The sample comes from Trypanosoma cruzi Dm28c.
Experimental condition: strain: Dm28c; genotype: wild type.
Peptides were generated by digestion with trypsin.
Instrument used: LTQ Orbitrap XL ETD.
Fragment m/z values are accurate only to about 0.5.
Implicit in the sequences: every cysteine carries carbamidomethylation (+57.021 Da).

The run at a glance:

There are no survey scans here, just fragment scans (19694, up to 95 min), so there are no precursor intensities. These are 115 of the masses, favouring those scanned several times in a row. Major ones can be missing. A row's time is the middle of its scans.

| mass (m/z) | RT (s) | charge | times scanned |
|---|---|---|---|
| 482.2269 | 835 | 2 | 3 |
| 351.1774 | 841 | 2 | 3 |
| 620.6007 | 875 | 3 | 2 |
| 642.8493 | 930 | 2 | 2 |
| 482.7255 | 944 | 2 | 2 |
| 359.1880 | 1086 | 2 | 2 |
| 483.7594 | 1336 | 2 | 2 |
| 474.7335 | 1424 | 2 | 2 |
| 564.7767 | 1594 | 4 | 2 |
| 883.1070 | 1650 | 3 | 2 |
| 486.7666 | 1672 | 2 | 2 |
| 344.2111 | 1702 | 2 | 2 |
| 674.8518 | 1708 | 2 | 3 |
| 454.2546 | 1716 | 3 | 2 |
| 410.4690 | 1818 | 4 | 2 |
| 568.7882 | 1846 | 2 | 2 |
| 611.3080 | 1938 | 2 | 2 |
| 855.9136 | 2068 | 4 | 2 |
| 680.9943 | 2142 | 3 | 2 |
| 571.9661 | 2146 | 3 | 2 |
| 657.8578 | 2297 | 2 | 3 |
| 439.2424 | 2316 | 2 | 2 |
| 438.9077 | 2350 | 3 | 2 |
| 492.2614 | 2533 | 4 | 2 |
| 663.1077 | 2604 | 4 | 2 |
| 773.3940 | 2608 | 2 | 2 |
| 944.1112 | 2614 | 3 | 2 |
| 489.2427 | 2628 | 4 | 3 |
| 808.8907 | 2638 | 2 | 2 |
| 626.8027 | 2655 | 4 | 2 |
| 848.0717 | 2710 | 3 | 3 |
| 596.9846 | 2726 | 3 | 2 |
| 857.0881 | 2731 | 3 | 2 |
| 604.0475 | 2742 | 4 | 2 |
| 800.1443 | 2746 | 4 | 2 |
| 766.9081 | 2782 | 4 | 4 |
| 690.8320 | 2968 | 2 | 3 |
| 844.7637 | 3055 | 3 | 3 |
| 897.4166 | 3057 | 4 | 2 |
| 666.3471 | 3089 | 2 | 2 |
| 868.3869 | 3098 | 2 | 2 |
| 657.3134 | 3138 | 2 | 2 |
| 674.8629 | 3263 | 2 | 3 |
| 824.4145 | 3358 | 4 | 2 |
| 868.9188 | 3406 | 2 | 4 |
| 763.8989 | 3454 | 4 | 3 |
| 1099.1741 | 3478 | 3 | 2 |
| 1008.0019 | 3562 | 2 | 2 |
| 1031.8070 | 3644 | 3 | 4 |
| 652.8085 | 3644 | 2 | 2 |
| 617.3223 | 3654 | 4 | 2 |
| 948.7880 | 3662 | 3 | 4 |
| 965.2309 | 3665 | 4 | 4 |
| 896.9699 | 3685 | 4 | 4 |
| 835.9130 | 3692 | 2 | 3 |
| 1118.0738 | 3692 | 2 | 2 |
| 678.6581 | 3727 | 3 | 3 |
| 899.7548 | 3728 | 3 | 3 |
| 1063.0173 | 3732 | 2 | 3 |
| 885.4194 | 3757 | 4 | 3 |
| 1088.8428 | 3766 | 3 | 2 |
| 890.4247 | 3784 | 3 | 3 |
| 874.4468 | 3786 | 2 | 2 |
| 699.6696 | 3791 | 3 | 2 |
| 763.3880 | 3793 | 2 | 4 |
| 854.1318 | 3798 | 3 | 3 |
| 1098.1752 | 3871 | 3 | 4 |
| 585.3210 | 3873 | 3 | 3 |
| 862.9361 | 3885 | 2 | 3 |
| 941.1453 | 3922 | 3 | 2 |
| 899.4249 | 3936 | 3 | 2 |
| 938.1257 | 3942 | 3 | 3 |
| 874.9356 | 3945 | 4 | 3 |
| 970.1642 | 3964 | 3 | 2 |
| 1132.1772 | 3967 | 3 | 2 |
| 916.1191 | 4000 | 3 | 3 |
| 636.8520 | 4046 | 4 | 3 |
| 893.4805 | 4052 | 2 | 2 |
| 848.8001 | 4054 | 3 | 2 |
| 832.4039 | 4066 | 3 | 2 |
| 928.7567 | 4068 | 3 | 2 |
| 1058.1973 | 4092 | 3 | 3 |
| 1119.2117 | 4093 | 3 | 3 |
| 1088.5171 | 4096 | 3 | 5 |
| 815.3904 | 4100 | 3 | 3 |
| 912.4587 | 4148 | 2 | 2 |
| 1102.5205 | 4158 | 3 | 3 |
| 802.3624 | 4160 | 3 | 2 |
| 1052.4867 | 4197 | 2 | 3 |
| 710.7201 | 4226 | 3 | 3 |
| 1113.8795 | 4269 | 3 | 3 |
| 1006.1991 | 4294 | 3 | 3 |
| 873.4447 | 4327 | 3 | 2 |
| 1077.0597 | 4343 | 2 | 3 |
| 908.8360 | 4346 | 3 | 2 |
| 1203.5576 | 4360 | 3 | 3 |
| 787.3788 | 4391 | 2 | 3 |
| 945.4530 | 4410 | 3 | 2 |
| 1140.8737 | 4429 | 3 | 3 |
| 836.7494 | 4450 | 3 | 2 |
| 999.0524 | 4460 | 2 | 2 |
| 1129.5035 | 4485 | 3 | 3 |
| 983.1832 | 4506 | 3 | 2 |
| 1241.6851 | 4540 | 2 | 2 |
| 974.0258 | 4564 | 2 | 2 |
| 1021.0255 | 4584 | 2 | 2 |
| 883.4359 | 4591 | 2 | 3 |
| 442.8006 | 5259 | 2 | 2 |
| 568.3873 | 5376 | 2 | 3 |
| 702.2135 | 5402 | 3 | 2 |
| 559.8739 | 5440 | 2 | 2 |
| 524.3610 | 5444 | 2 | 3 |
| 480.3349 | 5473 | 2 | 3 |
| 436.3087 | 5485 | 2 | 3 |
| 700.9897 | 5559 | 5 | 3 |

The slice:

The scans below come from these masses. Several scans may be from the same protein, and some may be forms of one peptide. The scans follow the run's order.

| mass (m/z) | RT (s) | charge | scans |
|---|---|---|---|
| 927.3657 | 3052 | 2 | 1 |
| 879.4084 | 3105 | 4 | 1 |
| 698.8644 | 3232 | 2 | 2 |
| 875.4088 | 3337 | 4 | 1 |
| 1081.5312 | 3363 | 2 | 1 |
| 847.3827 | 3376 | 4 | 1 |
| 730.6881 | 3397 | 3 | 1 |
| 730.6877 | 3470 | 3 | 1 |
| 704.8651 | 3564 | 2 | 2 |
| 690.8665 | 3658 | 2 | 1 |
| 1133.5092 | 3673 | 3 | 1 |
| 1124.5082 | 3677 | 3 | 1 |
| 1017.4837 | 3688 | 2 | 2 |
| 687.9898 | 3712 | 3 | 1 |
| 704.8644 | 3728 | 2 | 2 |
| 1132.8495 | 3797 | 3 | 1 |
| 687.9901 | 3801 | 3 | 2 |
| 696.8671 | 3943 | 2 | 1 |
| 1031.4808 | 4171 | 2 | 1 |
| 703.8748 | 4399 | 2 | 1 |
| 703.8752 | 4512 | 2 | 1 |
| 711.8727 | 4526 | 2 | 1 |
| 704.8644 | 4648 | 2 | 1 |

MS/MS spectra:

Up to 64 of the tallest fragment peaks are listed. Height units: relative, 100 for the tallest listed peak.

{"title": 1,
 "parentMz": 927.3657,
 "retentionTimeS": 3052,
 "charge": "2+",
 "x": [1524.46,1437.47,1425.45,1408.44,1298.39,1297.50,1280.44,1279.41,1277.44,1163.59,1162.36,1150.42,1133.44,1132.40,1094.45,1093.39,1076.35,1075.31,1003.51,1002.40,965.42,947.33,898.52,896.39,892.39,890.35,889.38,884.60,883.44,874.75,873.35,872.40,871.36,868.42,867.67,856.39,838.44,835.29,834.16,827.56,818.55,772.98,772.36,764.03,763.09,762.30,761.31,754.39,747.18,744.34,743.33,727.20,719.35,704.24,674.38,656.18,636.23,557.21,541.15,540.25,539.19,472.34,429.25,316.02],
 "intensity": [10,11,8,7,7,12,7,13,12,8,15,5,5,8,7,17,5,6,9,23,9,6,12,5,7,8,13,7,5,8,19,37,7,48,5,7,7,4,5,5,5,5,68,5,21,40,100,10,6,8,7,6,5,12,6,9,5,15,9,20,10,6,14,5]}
Fragment matches:
y2	316.02
y3	429.25
y4-H2O	539.19
y4-NH3	540.25
y4-NH3 iso1	541.15
y4	557.21
y5	704.24
y11²⁺	719.35
y6-H2O	743.33
y6-NH3	744.34
y6	761.31
y6 iso1	762.30
y13²⁺	827.56
b7-H2O	834.16
y7-H2O	871.36
y7-NH3	872.40
y7-NH3 iso1	873.35
y7	889.38
y7 iso1	890.35
b8-H2O	947.33
b8	965.42
y8	1002.40
y8 iso1	1003.51
b9-H2O	1075.31
b9	1093.39
b9 iso1	1094.45
b10-H2O	1132.40
b10	1150.42
y9	1162.36
y10	1277.44
b11-H2O	1279.41
b11	1297.50
b11 iso1	1298.39
b12-NH3	1408.44
b12	1425.45
y11	1437.47
y12	1524.46
Ranked matches:
  EAESCDCLQGFQICH (near certain)
Protein: Tubulin beta chain (P08562)

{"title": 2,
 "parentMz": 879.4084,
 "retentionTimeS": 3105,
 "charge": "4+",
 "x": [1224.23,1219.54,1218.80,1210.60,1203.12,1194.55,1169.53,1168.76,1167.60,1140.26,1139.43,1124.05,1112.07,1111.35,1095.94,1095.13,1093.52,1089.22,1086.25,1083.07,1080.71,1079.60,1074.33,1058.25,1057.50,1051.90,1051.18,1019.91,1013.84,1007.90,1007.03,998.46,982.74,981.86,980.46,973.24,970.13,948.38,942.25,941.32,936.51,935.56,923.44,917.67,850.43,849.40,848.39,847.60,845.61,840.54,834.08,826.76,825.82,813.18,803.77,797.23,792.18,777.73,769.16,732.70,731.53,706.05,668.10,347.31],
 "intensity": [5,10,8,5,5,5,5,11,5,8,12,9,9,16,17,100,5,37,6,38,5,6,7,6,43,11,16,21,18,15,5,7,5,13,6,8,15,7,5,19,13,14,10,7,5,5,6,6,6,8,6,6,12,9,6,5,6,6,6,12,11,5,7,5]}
Fragment matches:
y3	347.31
y7	731.53
y16²⁺	732.70
y9	935.56
b8	980.46
y20²⁺ or b28³⁺	981.86
y29³⁺	1019.91
y11	1079.60
y11 iso1	1080.71
b9	1093.52
b19²⁺	1111.35
b20²⁺	1139.43
b22²⁺	1218.80
y13-H2O	1219.54
Ranked matches:
  KEAESCDCLQGFQICHSLGGGTGSGM(ox)GTLLISK (very likely)
Protein: Tubulin beta chain (P08562)

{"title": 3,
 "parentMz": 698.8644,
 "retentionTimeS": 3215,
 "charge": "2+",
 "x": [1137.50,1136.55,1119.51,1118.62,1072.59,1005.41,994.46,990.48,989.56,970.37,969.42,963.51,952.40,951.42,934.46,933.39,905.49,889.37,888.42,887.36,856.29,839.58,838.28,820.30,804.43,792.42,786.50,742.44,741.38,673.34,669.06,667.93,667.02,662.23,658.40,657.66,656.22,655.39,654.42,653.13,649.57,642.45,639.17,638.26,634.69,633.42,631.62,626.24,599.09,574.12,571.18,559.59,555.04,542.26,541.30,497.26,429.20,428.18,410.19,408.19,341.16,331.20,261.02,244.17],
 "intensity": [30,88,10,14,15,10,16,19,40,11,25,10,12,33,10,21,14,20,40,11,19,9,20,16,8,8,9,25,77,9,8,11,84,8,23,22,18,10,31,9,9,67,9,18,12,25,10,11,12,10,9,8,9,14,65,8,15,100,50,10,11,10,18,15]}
Fragment matches:
y2	244.17
b2	261.02
y3	331.20
b3	408.19
y4-H2O	410.19
y4	428.18
y4 iso1	429.20
y5	541.30
y5 iso1	542.26
b5-H2O	638.26
b5-H2O iso1	639.17
y11²⁺	642.45
y6	654.42
y6 iso1	655.39
b5	656.22
y7	741.38
y7 iso1	742.44
b7-H2O	838.28
b7	856.29
y8	888.42
y8 iso1	889.37
b8-H2O	951.42
b8-H2O iso1	952.40
b8	969.42
b8 iso1	970.37
y9	989.56
y9 iso1	990.48
y10	1136.55
y10 iso1	1137.50
Ranked matches:
  IM(ox)M(ox)TFSIIPSPK (near certain)
Protein: Tubulin beta chain (P08562)

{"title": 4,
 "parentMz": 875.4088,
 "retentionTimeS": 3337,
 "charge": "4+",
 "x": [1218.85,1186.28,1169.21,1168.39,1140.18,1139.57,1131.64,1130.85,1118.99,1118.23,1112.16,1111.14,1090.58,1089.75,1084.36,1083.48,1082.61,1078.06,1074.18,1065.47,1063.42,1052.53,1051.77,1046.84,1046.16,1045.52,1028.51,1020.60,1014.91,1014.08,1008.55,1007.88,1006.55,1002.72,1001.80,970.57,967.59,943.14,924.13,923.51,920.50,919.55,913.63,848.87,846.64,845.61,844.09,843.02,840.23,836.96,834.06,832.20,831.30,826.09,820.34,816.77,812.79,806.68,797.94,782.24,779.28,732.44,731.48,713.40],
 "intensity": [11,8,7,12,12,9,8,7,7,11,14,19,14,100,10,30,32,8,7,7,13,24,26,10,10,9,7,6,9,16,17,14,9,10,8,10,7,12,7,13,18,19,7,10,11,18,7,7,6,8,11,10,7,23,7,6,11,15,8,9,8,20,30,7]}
Relative to scan 2, the neutral mass is about 16.00 Da lighter. The peaks in common include scan 2's b22²⁺ and y7. Shifted by that mass: that scan's y9 to 919.55, y11 to 1063.42.
Fragment matches:
y7	731.48
b7	820.34
b14²⁺	834.06
y18²⁺	836.96
y9	919.55
y10	1006.55
y11	1063.42
b18²⁺	1082.61
b19²⁺ or y22²⁺	1111.14
b20²⁺ or y23²⁺	1139.57
b22²⁺	1218.85
Ranked matches:
  KEAESCDCLQGFQICHSLGGGTGSGMGTLLISK (near certain)
Protein: Tubulin beta chain (P08562)

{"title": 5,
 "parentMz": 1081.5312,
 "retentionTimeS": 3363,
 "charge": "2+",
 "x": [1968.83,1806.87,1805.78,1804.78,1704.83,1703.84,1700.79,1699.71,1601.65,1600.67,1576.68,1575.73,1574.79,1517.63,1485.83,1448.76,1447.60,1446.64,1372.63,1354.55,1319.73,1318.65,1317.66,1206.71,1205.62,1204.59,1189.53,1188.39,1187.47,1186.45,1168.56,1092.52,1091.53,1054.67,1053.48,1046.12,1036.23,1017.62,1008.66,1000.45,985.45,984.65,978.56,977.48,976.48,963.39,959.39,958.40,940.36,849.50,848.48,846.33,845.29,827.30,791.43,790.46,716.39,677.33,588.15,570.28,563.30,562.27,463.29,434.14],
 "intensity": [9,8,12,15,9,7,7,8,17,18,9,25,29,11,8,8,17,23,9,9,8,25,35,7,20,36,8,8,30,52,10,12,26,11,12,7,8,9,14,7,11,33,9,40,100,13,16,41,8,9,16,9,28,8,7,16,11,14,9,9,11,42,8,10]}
Fragment matches:
y3	463.29
y4	562.27
y4 iso1	563.30
b5-H2O	570.28
b5	588.15
y5	677.33
b7	716.39
y6	790.46
y6 iso1	791.43
b8-H2O	827.30
b8	845.29
b8 iso1	846.33
b9-H2O	940.36
b9	958.40
b9 iso1	959.39
y8	976.48
y8 iso1	977.48
y17²⁺	984.65
b18²⁺	1008.66
b10-H2O	1053.48
y9	1091.53
y9 iso1	1092.52
b11-H2O	1168.56
b11	1186.45
b11 iso1	1187.47
y10	1204.59
y10 iso1	1205.62
y11	1317.66
y11 iso1	1318.65
b13-H2O	1354.55
b13	1372.63
y12	1446.64
y12 iso1	1447.60
b14	1485.83
y13	1517.63
y14	1574.79
y14 iso1	1575.73
b15	1600.67
b15 iso1	1601.65
b16	1699.71
b16 iso1	1700.79
y15	1703.84
y15 iso1	1704.83
y16	1804.78
y16 iso1	1805.78
Ranked matches:
  GHYTEGAELIDSVLDVCRK (near certain)
Protein: Tubulin beta chain (P08562)

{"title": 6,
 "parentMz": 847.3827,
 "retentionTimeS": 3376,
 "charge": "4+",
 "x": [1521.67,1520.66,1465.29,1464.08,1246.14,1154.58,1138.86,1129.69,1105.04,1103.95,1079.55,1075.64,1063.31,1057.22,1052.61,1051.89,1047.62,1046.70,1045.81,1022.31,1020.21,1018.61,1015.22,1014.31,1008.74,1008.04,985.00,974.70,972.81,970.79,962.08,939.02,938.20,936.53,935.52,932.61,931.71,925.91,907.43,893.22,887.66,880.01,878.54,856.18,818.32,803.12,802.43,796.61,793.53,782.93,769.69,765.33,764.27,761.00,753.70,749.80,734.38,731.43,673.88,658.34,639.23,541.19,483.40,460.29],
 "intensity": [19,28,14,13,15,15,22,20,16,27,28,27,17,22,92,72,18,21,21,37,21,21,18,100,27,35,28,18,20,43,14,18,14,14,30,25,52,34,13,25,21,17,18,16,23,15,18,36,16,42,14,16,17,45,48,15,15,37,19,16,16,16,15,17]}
Against scan 2, this peptide measures about 128.10 Da lighter. Shared peaks include that scan's y7, y9 and y11. Moved by the same mass, divided by the ion's charge: scan 2's b20²⁺ to 1075.64 (b19²⁺ here), b22²⁺ to 1154.58 (b21²⁺ here).
Fragment matches:
y4	460.29
y7	731.43
y8	878.54
y9	935.52
y9 iso1	936.53
b16²⁺	962.08
b17²⁺	1018.61
y10	1022.31
y21²⁺	1045.81
b19²⁺	1075.64
y11	1079.55
b20²⁺	1103.95
b21²⁺	1154.58
b24-H2O²⁺	1246.14
b28²⁺	1464.08
Ranked matches:
  EAESCDCLQGFQICHSLGGGTGSGM(ox)GTLLISK (near certain)
Protein: Tubulin beta chain (P08562)

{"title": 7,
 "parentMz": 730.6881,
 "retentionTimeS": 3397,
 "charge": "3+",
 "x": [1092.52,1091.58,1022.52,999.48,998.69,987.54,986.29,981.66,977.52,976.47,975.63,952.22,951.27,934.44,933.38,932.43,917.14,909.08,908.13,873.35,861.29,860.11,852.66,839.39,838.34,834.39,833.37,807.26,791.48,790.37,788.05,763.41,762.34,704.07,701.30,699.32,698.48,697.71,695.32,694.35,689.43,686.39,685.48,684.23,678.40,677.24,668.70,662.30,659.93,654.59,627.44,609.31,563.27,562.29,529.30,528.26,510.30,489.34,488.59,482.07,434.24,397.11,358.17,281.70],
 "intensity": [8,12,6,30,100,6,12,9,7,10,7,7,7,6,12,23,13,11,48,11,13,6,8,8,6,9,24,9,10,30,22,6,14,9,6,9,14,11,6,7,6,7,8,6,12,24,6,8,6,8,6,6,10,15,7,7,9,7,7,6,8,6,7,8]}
Against scan 5, this peptide measures about 27.99 Da heavier. Recurring here: scan 5's y4, y5, y6, y8 and y9. Moved by the same mass, divided by the ion's charge: scan 5's b8 to 873.35, b9 to 986.29, b18²⁺ to 1022.52, y17²⁺ to 998.69.
Fragment matches:
y4²⁺	281.70
b3	358.17
y4	562.29
y5	677.24
y5 iso1	678.40
y14²⁺	788.05
y6	790.37
y6 iso1	791.48
y15²⁺	852.66
b8	873.35
y16-H2O²⁺	908.13
y16²⁺	917.14
y8	976.47
y8 iso1	977.52
b9	986.29
y17²⁺	998.69
b18²⁺	1022.52
y9	1091.58
y9 iso1	1092.52
Ranked matches:
  GHYT(fo)EGAELIDSVLDVCRK (very likely)
Protein: Tubulin beta chain (P08562)

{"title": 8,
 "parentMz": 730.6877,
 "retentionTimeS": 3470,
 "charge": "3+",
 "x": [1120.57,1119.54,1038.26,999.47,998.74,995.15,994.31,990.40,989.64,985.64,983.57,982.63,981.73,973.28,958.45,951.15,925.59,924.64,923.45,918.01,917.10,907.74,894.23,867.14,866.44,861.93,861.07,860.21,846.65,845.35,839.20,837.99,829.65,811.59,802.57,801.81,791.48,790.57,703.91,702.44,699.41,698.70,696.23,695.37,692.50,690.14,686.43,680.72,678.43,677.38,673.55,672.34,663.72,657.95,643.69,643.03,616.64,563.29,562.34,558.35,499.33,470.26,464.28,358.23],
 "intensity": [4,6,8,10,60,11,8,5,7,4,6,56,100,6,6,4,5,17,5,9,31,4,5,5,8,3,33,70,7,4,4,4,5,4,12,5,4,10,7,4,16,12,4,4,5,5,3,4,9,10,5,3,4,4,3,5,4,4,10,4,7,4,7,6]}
The same precursor as scan 7. A modification may sit on another residue here, which would move the fragments between the two sites. Shared peaks include that scan's b3, y4, y5, y6, y16²⁺ and y17²⁺.
Fragment matches:
b3	358.23
y4	562.34
y4 iso1	563.29
y11²⁺	673.55
y5	677.38
y6	790.57
y6 iso1	791.48
b8	845.35
y15²⁺	866.44
y16²⁺	917.10
b9	958.45
y17²⁺	998.74
y9	1119.54
y9 iso1	1120.57
Ranked matches:
  GHYTEGAELIDS(fo)VLDVCRK (very likely)
Protein: Tubulin beta chain (P08562)

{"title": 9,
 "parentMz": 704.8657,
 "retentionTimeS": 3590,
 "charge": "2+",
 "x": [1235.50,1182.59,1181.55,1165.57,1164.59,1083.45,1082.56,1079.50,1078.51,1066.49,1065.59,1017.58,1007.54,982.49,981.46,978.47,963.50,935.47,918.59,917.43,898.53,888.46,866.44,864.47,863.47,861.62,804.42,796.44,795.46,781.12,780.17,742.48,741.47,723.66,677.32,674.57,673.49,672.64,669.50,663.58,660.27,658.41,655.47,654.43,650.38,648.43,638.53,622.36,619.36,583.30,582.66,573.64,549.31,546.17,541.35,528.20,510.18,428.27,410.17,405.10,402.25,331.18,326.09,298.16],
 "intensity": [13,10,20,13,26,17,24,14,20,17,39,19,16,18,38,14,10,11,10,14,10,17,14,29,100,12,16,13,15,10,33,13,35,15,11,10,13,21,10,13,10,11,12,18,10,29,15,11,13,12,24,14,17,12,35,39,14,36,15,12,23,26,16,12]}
Relative to scan 3, this peptide measures about 12.00 Da heavier. Shared peaks include that scan's y3, y4, y5, y6, y7 and y8. Moved by the same mass, divided by the ion's charge: that scan's b8 to 981.46, y11²⁺ to 648.43.
Fragment matches:
y3	331.18
y4	428.27
y5	541.35
y11²⁺	648.43
y6	654.43
y7	741.47
y7 iso1	742.48
y8	888.46
b8-H2O	963.50
b8	981.46
b8 iso1	982.49
y9	1017.58
b9	1078.51
b9 iso1	1079.50
y10	1164.59
Ranked matches:
  IMM(ox)T(fo)FSIIPSPK (very likely)
Protein: Tubulin beta chain (P08562)

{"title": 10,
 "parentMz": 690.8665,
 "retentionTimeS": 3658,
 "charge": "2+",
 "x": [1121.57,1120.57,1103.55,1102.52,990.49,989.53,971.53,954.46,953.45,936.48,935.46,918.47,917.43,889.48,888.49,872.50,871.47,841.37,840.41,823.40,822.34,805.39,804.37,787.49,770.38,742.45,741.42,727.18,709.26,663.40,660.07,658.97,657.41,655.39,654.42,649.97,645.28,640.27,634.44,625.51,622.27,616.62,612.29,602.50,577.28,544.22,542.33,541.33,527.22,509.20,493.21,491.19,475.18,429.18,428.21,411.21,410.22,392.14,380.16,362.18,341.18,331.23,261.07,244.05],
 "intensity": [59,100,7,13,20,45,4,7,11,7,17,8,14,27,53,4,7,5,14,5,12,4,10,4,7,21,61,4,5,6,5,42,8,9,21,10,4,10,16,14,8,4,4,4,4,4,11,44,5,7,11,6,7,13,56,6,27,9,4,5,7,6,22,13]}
Relative to scan 3, the neutral mass is about 16.00 Da lighter. The peaks in common include that scan's y2, y3, y4, y5, y6, y7, y8 and y9. Shifted by that mass: scan 3's b3 to 392.14, b5 to 640.27, b7 to 840.41, b8 to 953.45, y10 to 1120.57.
Fragment matches:
y2	244.05
b2	261.07
y3	331.23
b3	392.14
y4-H2O	410.22
y4	428.21
y4 iso1	429.18
b4-H2O	475.18
b4	493.21
y5	541.33
y5 iso1	542.33
a5	612.29
b5-H2O	622.27
y11-H2O²⁺	625.51
y11²⁺	634.44
b5	640.27
y6	654.42
y6 iso1	655.39
b6-H2O	709.26
b6	727.18
y7	741.42
y7 iso1	742.45
b7-H2O	822.34
b7-H2O iso1	823.40
b7	840.41
b7 iso1	841.37
y8-NH3	871.47
y8-NH3 iso1	872.50
y8	888.49
y8 iso1	889.48
b8-H2O	935.46
b8-H2O iso1	936.48
b8	953.45
b8 iso1	954.46
y9-H2O	971.53
y9	989.53
y9 iso1	990.49
y10-H2O	1102.52
y10	1120.57
y10 iso1	1121.57
Ranked matches:
  IM(ox)MTFSIIPSPK (near certain)
Protein: Tubulin beta chain (P08562)

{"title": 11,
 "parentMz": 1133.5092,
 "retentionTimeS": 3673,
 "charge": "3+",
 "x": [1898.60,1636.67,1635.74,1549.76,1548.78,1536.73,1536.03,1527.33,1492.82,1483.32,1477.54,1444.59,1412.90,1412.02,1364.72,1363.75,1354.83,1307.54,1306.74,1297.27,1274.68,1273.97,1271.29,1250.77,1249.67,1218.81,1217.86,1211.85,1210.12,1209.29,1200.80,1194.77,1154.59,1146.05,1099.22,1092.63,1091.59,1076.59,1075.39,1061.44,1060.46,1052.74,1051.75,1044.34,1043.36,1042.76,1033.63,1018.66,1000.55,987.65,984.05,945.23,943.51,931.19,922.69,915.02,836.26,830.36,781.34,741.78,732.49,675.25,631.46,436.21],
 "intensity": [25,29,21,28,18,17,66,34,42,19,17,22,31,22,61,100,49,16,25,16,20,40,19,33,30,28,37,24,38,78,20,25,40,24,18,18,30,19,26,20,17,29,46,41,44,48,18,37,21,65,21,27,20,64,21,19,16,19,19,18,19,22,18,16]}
Fragment matches:
y19²⁺	931.19
y20²⁺	987.65
b17²⁺	1018.66
y21²⁺	1051.75
b9-H2O or b19²⁺	1075.39
y11	1091.59
y11 iso1	1092.63
b21²⁺	1154.59
y24²⁺	1217.86
y13	1249.67
y25²⁺	1273.97
b11	1297.27
y14	1306.74
y14 iso1	1307.54
y15	1363.75
y15 iso1	1364.72
y27²⁺	1412.02
Ranked matches:
  EAESCDCLQGFQICHSLGGGTGSGMGTLLIS(fo)K (long shot)
  EAESCDCLQGFQICHSLGGGTGS(fo)GMGTLLISK (long shot)
  EAESCDCLQGFQICHSLGGGTGSGMGT(fo)LLISK (long shot)
The peaks do not settle the modification site.
Protein: Tubulin beta chain (P08562), if the peptide is right

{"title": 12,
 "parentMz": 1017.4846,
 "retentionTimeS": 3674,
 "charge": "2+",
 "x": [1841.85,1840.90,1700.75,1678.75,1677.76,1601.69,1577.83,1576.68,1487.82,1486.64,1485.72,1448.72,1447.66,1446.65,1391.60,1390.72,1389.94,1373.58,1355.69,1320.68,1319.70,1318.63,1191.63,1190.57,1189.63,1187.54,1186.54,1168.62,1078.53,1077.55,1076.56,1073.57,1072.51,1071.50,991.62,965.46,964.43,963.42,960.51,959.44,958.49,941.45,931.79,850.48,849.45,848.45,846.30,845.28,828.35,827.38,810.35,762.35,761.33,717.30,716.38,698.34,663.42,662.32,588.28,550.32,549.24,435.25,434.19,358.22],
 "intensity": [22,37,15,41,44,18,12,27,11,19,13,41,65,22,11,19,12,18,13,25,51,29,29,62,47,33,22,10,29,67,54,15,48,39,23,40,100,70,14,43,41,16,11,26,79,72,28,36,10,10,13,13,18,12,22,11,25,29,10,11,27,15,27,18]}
Relative to scan 5, this peptide measures about 128.09 Da lighter. Recurring here: that scan's b5, b7, b8, b9, b11 and b14. Shifted by that mass: that scan's y4 to 434.19 (y3 here), y5 to 549.24 (y4 here), y6 to 662.32 (y5 here), y8 to 848.45 (y7 here), y9 to 963.42 (y8 here).
Fragment matches:
b3	358.22
y3	434.19
y4	549.24
y4 iso1	550.32
b5	588.28
y5	662.32
b7-H2O	698.34
b7	716.38
b7 iso1	717.30
y6	761.33
b8-H2O	827.38
b8	845.28
y7	848.45
b9	958.49
y8	963.42
b10	1071.50
y9	1076.56
b11	1186.54
y10	1189.63
y11	1318.63
y13	1446.65
b14	1485.72
Ranked matches:
  GHYTEGAELIDSVLDVCR (near certain)
Protein: Tubulin beta chain (P08562)

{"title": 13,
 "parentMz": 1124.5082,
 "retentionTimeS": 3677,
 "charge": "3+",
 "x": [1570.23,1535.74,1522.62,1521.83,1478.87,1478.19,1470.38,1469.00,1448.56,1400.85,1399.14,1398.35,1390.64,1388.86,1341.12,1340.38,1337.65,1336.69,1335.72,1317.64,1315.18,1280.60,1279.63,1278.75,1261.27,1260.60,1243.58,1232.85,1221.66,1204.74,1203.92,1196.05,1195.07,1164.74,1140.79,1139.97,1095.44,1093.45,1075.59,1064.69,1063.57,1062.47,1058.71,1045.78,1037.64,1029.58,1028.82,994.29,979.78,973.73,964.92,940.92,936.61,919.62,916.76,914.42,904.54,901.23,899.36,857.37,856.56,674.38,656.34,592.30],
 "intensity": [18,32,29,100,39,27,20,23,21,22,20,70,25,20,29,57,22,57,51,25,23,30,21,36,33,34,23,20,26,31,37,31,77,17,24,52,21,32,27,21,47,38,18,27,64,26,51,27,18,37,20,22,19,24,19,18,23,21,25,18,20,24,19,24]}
Fragment matches:
y6	674.38
y9	919.62
y20²⁺	973.73
y11	1063.57
y11 iso1	1064.69
b9	1093.45
b20-H2O²⁺	1095.44
y23²⁺	1139.97
y12	1164.74
y24²⁺	1203.92
y13	1221.66
y25²⁺	1260.60
y14	1278.75
y14 iso1	1279.63
y15	1335.72
y27²⁺	1398.35
y28²⁺	1478.19
y29²⁺	1521.83
y17	1535.74
Ranked matches:
  EAESCDCLQGFQ(deam)ICHSLGGGTGSGMGTLLISK (likely)
  EAESCDCLQ(deam)GFQICHSLGGGTGSGMGTLLISK (long shot)
The peaks do not settle the modification site.
Protein: Tubulin beta chain (P08562)

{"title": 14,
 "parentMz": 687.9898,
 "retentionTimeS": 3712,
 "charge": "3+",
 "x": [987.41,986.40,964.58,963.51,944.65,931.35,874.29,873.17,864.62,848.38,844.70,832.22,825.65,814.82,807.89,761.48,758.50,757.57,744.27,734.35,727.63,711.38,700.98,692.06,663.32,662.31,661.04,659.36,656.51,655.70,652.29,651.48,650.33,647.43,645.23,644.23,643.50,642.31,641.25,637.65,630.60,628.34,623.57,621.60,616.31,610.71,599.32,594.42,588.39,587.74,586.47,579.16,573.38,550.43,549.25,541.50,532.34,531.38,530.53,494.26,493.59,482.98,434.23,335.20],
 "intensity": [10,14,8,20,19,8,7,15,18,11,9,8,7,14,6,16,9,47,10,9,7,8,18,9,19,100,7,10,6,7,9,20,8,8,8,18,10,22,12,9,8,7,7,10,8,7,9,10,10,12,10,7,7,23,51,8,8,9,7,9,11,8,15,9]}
Relative to scan 12, the neutral mass is about 27.99 Da heavier. Shared peaks include scan 12's y3, y4, y5, y6, y7 and y8. Shifted by that mass: that scan's b5 to 616.31, b7 to 744.27, b9 to 986.40.
Fragment matches:
y2	335.20
y3	434.23
y4	549.25
b5	616.31
b12-H2O²⁺	642.31
y5	662.31
y5 iso1	663.32
b13²⁺	700.98
b7	744.27
b14²⁺	757.57
y6	761.48
b15²⁺	814.82
y7	848.38
b16²⁺	864.62
b17²⁺	944.65
y8	963.51
y8 iso1	964.58
b9	986.40
b9 iso1	987.41
Ranked matches:
  (fo)-GHYTEGAELIDSVLDVCR (toss-up)
  GHYT(fo)EGAELIDSVLDVCR (long shot)
The peaks do not settle the modification site.
Protein: Tubulin beta chain (P08562), if the peptide is right

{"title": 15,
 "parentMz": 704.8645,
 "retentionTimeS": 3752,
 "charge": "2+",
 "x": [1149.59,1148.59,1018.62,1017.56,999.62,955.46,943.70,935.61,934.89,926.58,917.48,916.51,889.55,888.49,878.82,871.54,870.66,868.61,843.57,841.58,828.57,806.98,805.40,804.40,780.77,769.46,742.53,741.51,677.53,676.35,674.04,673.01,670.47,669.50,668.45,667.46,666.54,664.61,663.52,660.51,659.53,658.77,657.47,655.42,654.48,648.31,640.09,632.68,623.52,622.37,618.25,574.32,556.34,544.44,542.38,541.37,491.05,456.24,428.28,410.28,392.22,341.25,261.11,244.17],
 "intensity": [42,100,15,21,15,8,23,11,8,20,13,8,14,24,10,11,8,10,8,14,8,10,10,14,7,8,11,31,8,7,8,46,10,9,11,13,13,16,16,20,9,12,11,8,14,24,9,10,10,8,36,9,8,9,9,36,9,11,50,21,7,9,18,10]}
The same precursor as scan 9, but 3 min later. A modification may sit on another residue here, which would move the fragments between the two sites. Shared peaks include that scan's y4, y5, y6, y7, y8, y9 and y11²⁺.
Fragment matches:
y2	244.17
b2	261.11
b3	392.22
y4-H2O	410.28
y4	428.28
y5	541.37
y5 iso1	542.38
y11²⁺	648.31
y6	654.48
y6 iso1	655.42
y7	741.51
y7 iso1	742.53
y8-H2O	870.66
y8-NH3	871.54
y8	888.49
y8 iso1	889.55
y9	1017.56
y9 iso1	1018.62
y10	1148.59
y10 iso1	1149.59
Ranked matches:
  IM(ox)MT(fo)FSIIPSPK (likely)
  IM(ox)MTFS(fo)IIPSPK (long shot)
The peaks do not settle the modification site.
Protein: Tubulin beta chain (P08562)

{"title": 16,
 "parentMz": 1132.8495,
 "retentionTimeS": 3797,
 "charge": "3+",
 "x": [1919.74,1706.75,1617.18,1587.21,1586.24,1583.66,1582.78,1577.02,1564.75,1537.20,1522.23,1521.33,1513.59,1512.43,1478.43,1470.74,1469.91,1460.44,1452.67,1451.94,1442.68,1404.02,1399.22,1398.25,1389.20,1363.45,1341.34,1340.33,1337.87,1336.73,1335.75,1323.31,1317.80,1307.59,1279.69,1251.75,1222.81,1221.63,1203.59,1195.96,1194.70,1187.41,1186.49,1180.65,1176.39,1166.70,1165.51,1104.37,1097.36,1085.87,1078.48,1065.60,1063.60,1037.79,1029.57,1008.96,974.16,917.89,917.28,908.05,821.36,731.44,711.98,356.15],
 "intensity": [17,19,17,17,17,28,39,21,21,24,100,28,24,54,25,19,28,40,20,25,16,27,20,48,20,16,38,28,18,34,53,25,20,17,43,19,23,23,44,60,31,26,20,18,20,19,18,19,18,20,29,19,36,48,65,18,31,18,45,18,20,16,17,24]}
Fragment matches:
b3	356.15
y7	731.44
y19-H2O²⁺	908.05
y19²⁺	917.28
y21²⁺	1037.79
y11	1063.60
b10	1176.39
y24-H2O²⁺	1194.70
b22²⁺	1195.96
y24²⁺	1203.59
y13	1221.63
y15-H2O	1317.80
b11	1323.31
y15	1335.75
y15 iso1	1336.73
y26²⁺	1340.33
b27-NH3²⁺ or b27-H2O²⁺	1404.02
y29-H2O²⁺	1512.43
y29²⁺	1521.33
b13	1564.75
b31-NH3²⁺ or b31-H2O²⁺	1617.18
b14-H2O	1706.75
Ranked matches:
  (+26)-EAESCDCLQGFQICHSLGGGTGSGMGTLLISK (toss-up)
Protein: Tubulin beta chain (P08562), if the peptide is right

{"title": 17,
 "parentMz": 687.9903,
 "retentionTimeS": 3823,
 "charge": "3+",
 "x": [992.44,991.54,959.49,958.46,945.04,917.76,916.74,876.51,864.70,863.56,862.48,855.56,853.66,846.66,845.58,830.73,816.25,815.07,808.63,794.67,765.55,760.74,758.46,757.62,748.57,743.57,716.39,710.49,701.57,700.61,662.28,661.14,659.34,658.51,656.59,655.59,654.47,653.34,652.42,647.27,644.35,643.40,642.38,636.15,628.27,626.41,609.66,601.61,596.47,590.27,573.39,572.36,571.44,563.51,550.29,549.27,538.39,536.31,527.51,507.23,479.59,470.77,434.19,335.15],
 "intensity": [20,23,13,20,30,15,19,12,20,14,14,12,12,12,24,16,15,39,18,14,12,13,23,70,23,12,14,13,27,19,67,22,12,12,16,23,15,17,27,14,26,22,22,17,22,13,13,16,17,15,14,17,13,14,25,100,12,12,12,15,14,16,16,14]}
Compared with scan 12, the neutral mass is about 27.99 Da heavier. Shared peaks include that scan's b7, b9, y3, y4 and y5. Shifted by that mass: scan 12's y7 to 876.51, y8 to 991.54.
Fragment matches:
y2	335.15
y3	434.19
b10²⁺	536.31
y4	549.27
y4 iso1	550.29
y10²⁺	609.66
y5	662.28
b7	716.39
b14²⁺	757.62
b15²⁺	815.07
b16²⁺	864.70
y7	876.51
b9	958.46
b9 iso1	959.49
y8	991.54
Ranked matches:
  GHYTEGAELIDS(fo)VLDVCR (very likely)
Protein: Tubulin beta chain (P08562)

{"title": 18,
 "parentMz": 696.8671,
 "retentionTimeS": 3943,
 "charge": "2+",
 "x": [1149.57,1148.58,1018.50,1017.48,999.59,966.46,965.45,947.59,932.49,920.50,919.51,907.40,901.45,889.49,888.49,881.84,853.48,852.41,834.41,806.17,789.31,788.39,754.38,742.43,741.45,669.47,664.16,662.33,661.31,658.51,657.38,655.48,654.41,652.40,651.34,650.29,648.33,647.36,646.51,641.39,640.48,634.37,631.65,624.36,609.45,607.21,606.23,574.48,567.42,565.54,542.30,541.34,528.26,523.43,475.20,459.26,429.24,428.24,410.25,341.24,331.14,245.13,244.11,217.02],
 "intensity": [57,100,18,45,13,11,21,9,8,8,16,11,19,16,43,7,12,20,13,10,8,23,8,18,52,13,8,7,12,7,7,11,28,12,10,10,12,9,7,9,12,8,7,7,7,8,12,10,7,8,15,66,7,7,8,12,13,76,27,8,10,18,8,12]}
Against scan 9, this peptide measures about 16.00 Da lighter. Recurring here: scan 9's y3, y4, y5, y6, y7, y8 and y9. Moved by the same mass, divided by the ion's charge: scan 9's b8 to 965.45, y10 to 1148.58, y11²⁺ to 640.48.
Fragment matches:
y2	244.11
b2	245.13
y3	331.14
y4-H2O	410.25
y4	428.24
y4 iso1	429.24
y5-H2O	523.43
y5	541.34
y5 iso1	542.30
a5	624.36
b5-H2O	634.37
y11²⁺	640.48
b5	652.40
y6	654.41
y6 iso1	655.48
y7	741.45
y7 iso1	742.43
b7-H2O	834.41
b7	852.41
b7 iso1	853.48
y8	888.49
y8 iso1	889.49
b8	965.45
b8 iso1	966.46
y9-H2O	999.59
y9	1017.48
y9 iso1	1018.50
y10	1148.58
Ranked matches:
  IMMT(fo)FSIIPSPK (very likely)
Protein: Tubulin beta chain (P08562)

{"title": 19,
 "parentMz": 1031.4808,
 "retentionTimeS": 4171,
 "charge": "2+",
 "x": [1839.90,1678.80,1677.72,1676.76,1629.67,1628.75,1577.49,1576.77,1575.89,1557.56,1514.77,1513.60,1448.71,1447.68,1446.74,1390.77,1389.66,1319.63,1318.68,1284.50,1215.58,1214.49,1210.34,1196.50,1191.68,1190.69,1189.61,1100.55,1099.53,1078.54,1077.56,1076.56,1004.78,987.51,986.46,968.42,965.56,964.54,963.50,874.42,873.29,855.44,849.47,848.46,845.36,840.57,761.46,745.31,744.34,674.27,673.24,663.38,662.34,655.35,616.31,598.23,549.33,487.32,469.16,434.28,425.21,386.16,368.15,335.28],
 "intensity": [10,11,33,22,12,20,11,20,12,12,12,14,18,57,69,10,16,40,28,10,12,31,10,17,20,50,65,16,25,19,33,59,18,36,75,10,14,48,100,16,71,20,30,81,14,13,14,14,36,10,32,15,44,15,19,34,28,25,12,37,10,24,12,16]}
Same neutral mass as scan 17, in a different charge state, but 6 min later. A modification may sit on another residue here, which would move the fragments between the two sites. The peaks in common include scan 17's y2, y3, y4 and y5.
Fragment matches:
y2	335.28
b3-H2O	368.15
b3	386.16
y3	434.28
b4-H2O	469.16
b4	487.32
y4	549.33
b5-H2O	598.23
b5	616.31
b6-H2O	655.35
y5	662.34
y5 iso1	663.38
b6	673.24
b6 iso1	674.27
b7	744.34
b7 iso1	745.31
y6	761.46
a8	845.36
y7	848.46
y7 iso1	849.47
b8-H2O	855.44
b8	873.29
b8 iso1	874.42
y8	963.50
y8 iso1	964.54
b9-H2O	968.42
b9	986.46
b9 iso1	987.51
y9	1076.56
y9 iso1	1077.56
b10	1099.53
b10 iso1	1100.55
y10	1189.61
y10 iso1	1190.69
b11-H2O	1196.50
b11	1214.49
b11 iso1	1215.58
y11	1318.68
y12	1389.66
y12 iso1	1390.77
y13	1446.74
y13 iso1	1447.68
b14	1513.60
b14 iso1	1514.77
y14	1575.89
b15	1628.75
b15 iso1	1629.67
y15	1676.76
y16	1839.90
Ranked matches:
  (fo)-GHYTEGAELIDSVLDVCR (very likely)
Protein: Tubulin beta chain (P08562)

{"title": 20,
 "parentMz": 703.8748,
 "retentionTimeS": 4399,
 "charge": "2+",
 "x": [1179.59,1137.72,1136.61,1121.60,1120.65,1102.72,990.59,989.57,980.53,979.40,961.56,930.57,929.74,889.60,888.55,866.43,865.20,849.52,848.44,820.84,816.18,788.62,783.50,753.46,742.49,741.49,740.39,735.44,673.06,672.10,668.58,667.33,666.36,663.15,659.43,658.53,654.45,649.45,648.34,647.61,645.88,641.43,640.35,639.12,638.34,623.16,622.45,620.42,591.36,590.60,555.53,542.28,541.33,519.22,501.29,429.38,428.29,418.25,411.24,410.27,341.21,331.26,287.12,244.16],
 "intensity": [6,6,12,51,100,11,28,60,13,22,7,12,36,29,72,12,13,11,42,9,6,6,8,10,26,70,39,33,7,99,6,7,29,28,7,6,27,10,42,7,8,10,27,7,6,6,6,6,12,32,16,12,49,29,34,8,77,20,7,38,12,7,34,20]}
Compared with scan 3, this peptide measures about 10.02 Da heavier. Recurring here: scan 3's y2, y3, y4, y5, y6, y7, y8 and y9. Moved by the same mass: that scan's b3 to 418.25, b5 to 666.36, b8 to 979.40.
Fragment matches:
y2	244.16
b2	287.12
y3	331.26
y4-H2O	410.27
b3	418.25
y4	428.29
y4 iso1	429.38
b4-H2O	501.29
b4	519.22
y5	541.33
y5 iso1	542.28
a5	638.34
b5-H2O	648.34
b5-H2O iso1	649.45
y6	654.45
b5	666.36
b5 iso1	667.33
y7	741.49
y7 iso1	742.49
b6	753.46
b7-H2O	848.44
b7-H2O iso1	849.52
y8	888.55
y8 iso1	889.60
b8-H2O	961.56
b8	979.40
b8 iso1	980.53
y9	989.57
y9 iso1	990.59
y10-H2O	1102.72
y10	1120.65
y10 iso1	1121.60
Ranked matches:
  (ac)-IMMTFSIIPSPK (likely)
Protein: Tubulin beta chain (P08562), if the peptide is right

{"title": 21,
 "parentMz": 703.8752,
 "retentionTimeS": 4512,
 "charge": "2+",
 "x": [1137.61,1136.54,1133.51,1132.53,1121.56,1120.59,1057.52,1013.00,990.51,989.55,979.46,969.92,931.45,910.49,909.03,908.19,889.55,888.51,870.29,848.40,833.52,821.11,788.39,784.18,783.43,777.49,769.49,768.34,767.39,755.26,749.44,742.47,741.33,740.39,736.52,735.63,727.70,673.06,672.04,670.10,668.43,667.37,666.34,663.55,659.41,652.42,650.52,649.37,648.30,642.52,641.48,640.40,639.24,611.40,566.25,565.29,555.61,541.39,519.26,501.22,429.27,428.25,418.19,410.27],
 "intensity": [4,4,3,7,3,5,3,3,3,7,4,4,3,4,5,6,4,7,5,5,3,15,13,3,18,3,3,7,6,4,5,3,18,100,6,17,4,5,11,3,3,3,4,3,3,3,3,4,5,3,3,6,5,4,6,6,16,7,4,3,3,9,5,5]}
Relative to scan 3, the neutral mass is about 10.02 Da heavier. Recurring here: scan 3's y4, y5, y8 and y9. Shifted by that mass: that scan's b3 to 418.19, b5 to 666.34, b8 to 979.46.
Fragment matches:
y4-H2O	410.27
b3	418.19
y4	428.25
y4 iso1	429.27
b4-H2O	501.22
b4	519.26
y5	541.39
b5-H2O	648.30
b5	666.34
b7-H2O	848.40
y8	888.51
y8 iso1	889.55
b8	979.46
y9	989.55
y9 iso1	990.51
y10	1120.59
y10 iso1	1121.56
Ranked matches:
  (ac)-IMMTFSIIPSPK (very likely)
Protein: Tubulin beta chain (P08562)

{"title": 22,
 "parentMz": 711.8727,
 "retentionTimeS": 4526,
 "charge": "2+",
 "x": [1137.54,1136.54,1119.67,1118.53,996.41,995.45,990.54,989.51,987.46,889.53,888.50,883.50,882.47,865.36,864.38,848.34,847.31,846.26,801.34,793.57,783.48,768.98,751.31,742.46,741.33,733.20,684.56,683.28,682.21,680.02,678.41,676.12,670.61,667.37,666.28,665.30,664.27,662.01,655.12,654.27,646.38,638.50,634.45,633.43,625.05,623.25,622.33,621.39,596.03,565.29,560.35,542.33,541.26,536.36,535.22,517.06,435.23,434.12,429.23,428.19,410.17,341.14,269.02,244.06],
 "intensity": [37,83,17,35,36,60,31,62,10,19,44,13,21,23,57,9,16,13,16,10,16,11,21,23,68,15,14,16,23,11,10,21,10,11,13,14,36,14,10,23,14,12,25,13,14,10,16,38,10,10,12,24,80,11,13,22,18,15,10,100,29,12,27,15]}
Relative to scan 21, the neutral mass is about 16.00 Da heavier. Shared peaks include scan 21's y4, y5, y8 and y9. Shifted by that mass: scan 21's b3 to 434.12, b4 to 535.22, b5 to 682.21, b8 to 995.45, y10 to 1136.54.
Fragment matches:
y2	244.06
b2-H2O	269.02
y4-H2O	410.17
y4	428.19
y4 iso1	429.23
b3	434.12
b4-H2O	517.06
b4	535.22
y5	541.26
y5 iso1	542.33
y11²⁺	634.45
y6 or a5	654.27
b5-H2O	664.27
b5-H2O iso1	665.30
b5	682.21
y7	741.33
y7 iso1	742.46
b6-H2O	751.31
b7-H2O	864.38
b7-H2O iso1	865.36
b7	882.47
b7 iso1	883.50
y8	888.50
y8 iso1	889.53
y9	989.51
y9 iso1	990.54
b8	995.45
b8 iso1	996.41
y10	1136.54
y10 iso1	1137.54
Ranked matches:
  (ac)-IMM(ox)TFSIIPSPK (likely)
Protein: Tubulin beta chain (P08562), if the peptide is right

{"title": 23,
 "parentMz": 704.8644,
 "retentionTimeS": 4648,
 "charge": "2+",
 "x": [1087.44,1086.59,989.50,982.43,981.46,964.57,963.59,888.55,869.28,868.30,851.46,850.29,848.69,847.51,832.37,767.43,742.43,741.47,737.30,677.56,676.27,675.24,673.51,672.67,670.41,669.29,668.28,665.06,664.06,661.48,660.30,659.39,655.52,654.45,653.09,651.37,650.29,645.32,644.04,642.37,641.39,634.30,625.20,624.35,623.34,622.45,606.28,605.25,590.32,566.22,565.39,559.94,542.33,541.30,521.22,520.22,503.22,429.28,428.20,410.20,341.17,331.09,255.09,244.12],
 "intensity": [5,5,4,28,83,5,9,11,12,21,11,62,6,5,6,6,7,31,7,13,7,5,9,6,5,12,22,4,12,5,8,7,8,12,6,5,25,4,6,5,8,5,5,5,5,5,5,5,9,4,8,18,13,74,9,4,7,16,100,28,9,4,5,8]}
Fragment matches:
y2	244.12
y3	331.09
y4-H2O	410.20
y4	428.20
y4 iso1	429.28
b4-H2O	503.22
b4	521.22
y5	541.30
y5 iso1	542.33
y11²⁺	634.30
b5-H2O	650.29
b5-H2O iso1	651.37
y6	654.45
b5	668.28
b5 iso1	669.29
b6-H2O	737.30
y7	741.47
y7 iso1	742.43
b7-H2O	850.29
b7-H2O iso1	851.46
b7	868.30
b7 iso1	869.28
y8	888.55
b8	981.46
b8 iso1	982.43
y9	989.50
Ranked matches:
  (fo)-IM(ox)MTFSIIPSPK (toss-up)
  (fo)-IMM(ox)TFSIIPSPK (toss-up)
The peaks do not settle the modification site.
Protein: Tubulin beta chain (P08562)

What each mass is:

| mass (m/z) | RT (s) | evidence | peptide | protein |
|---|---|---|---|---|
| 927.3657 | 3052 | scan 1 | EAESCDCLQGFQICH | Tubulin beta chain (P08562) |
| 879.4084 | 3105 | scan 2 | KEAESCDCLQGFQICHSLGGGTGSGM(ox)GTLLISK | Tubulin beta chain (P08562) |
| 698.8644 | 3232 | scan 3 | IM(ox)M(ox)TFSIIPSPK | Tubulin beta chain (P08562) |
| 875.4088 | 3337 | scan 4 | KEAESCDCLQGFQICHSLGGGTGSGMGTLLISK | Tubulin beta chain (P08562) |
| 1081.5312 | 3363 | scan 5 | GHYTEGAELIDSVLDVCRK | Tubulin beta chain (P08562) |
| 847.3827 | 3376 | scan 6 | EAESCDCLQGFQICHSLGGGTGSGM(ox)GTLLISK | Tubulin beta chain (P08562) |
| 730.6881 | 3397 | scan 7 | GHYT(fo)EGAELIDSVLDVCRK | Tubulin beta chain (P08562) |
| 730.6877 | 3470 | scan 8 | GHYTEGAELIDS(fo)VLDVCRK | Tubulin beta chain (P08562) |
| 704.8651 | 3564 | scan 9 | IMM(ox)T(fo)FSIIPSPK | Tubulin beta chain (P08562) |
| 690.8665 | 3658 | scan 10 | IM(ox)MTFSIIPSPK | Tubulin beta chain (P08562) |
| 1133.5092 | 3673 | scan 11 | EAESCDCLQGFQICHSLGGGTGSGMGTLLIS(fo)K (only a guess) | Tubulin beta chain (P08562), if the peptide is right |
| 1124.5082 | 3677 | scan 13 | EAESCDCLQGFQ(deam)ICHSLGGGTGSGMGTLLISK (site uncertain) | Tubulin beta chain (P08562) |
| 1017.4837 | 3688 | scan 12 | GHYTEGAELIDSVLDVCR | Tubulin beta chain (P08562) |
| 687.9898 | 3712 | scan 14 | (fo)-GHYTEGAELIDSVLDVCR (uncertain) | Tubulin beta chain (P08562), if the peptide is right |
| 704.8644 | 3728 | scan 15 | IM(ox)MT(fo)FSIIPSPK (site uncertain) | Tubulin beta chain (P08562) |
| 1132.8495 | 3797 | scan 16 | (+26)-EAESCDCLQGFQICHSLGGGTGSGMGTLLISK (only a guess) | Tubulin beta chain (P08562), if the peptide is right |
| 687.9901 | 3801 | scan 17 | GHYTEGAELIDS(fo)VLDVCR | Tubulin beta chain (P08562) |
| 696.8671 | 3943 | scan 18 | IMMT(fo)FSIIPSPK | Tubulin beta chain (P08562) |
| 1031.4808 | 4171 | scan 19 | (fo)-GHYTEGAELIDSVLDVCR | Tubulin beta chain (P08562) |
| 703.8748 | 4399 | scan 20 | (ac)-IMMTFSIIPSPK (uncertain) | Tubulin beta chain (P08562), if the peptide is right |
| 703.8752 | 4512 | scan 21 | (ac)-IMMTFSIIPSPK | Tubulin beta chain (P08562) |
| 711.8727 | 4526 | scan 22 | (ac)-IMM(ox)TFSIIPSPK (uncertain) | Tubulin beta chain (P08562), if the peptide is right |
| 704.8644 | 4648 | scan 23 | (fo)-IM(ox)MTFSIIPSPK (site uncertain) | Tubulin beta chain (P08562) |

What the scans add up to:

- Scans 1, 2, 3, 4, 5, 6, 7, 8, 9, 10, 12, 13, 15, 17, 18, 19, 21 and 23: 6 peptides of Tubulin beta chain (P08562). These scans cover residues 104-154 and 163-174 of its 442 residues. Scans 11, 14, 16, 20 and 22 may belong here too.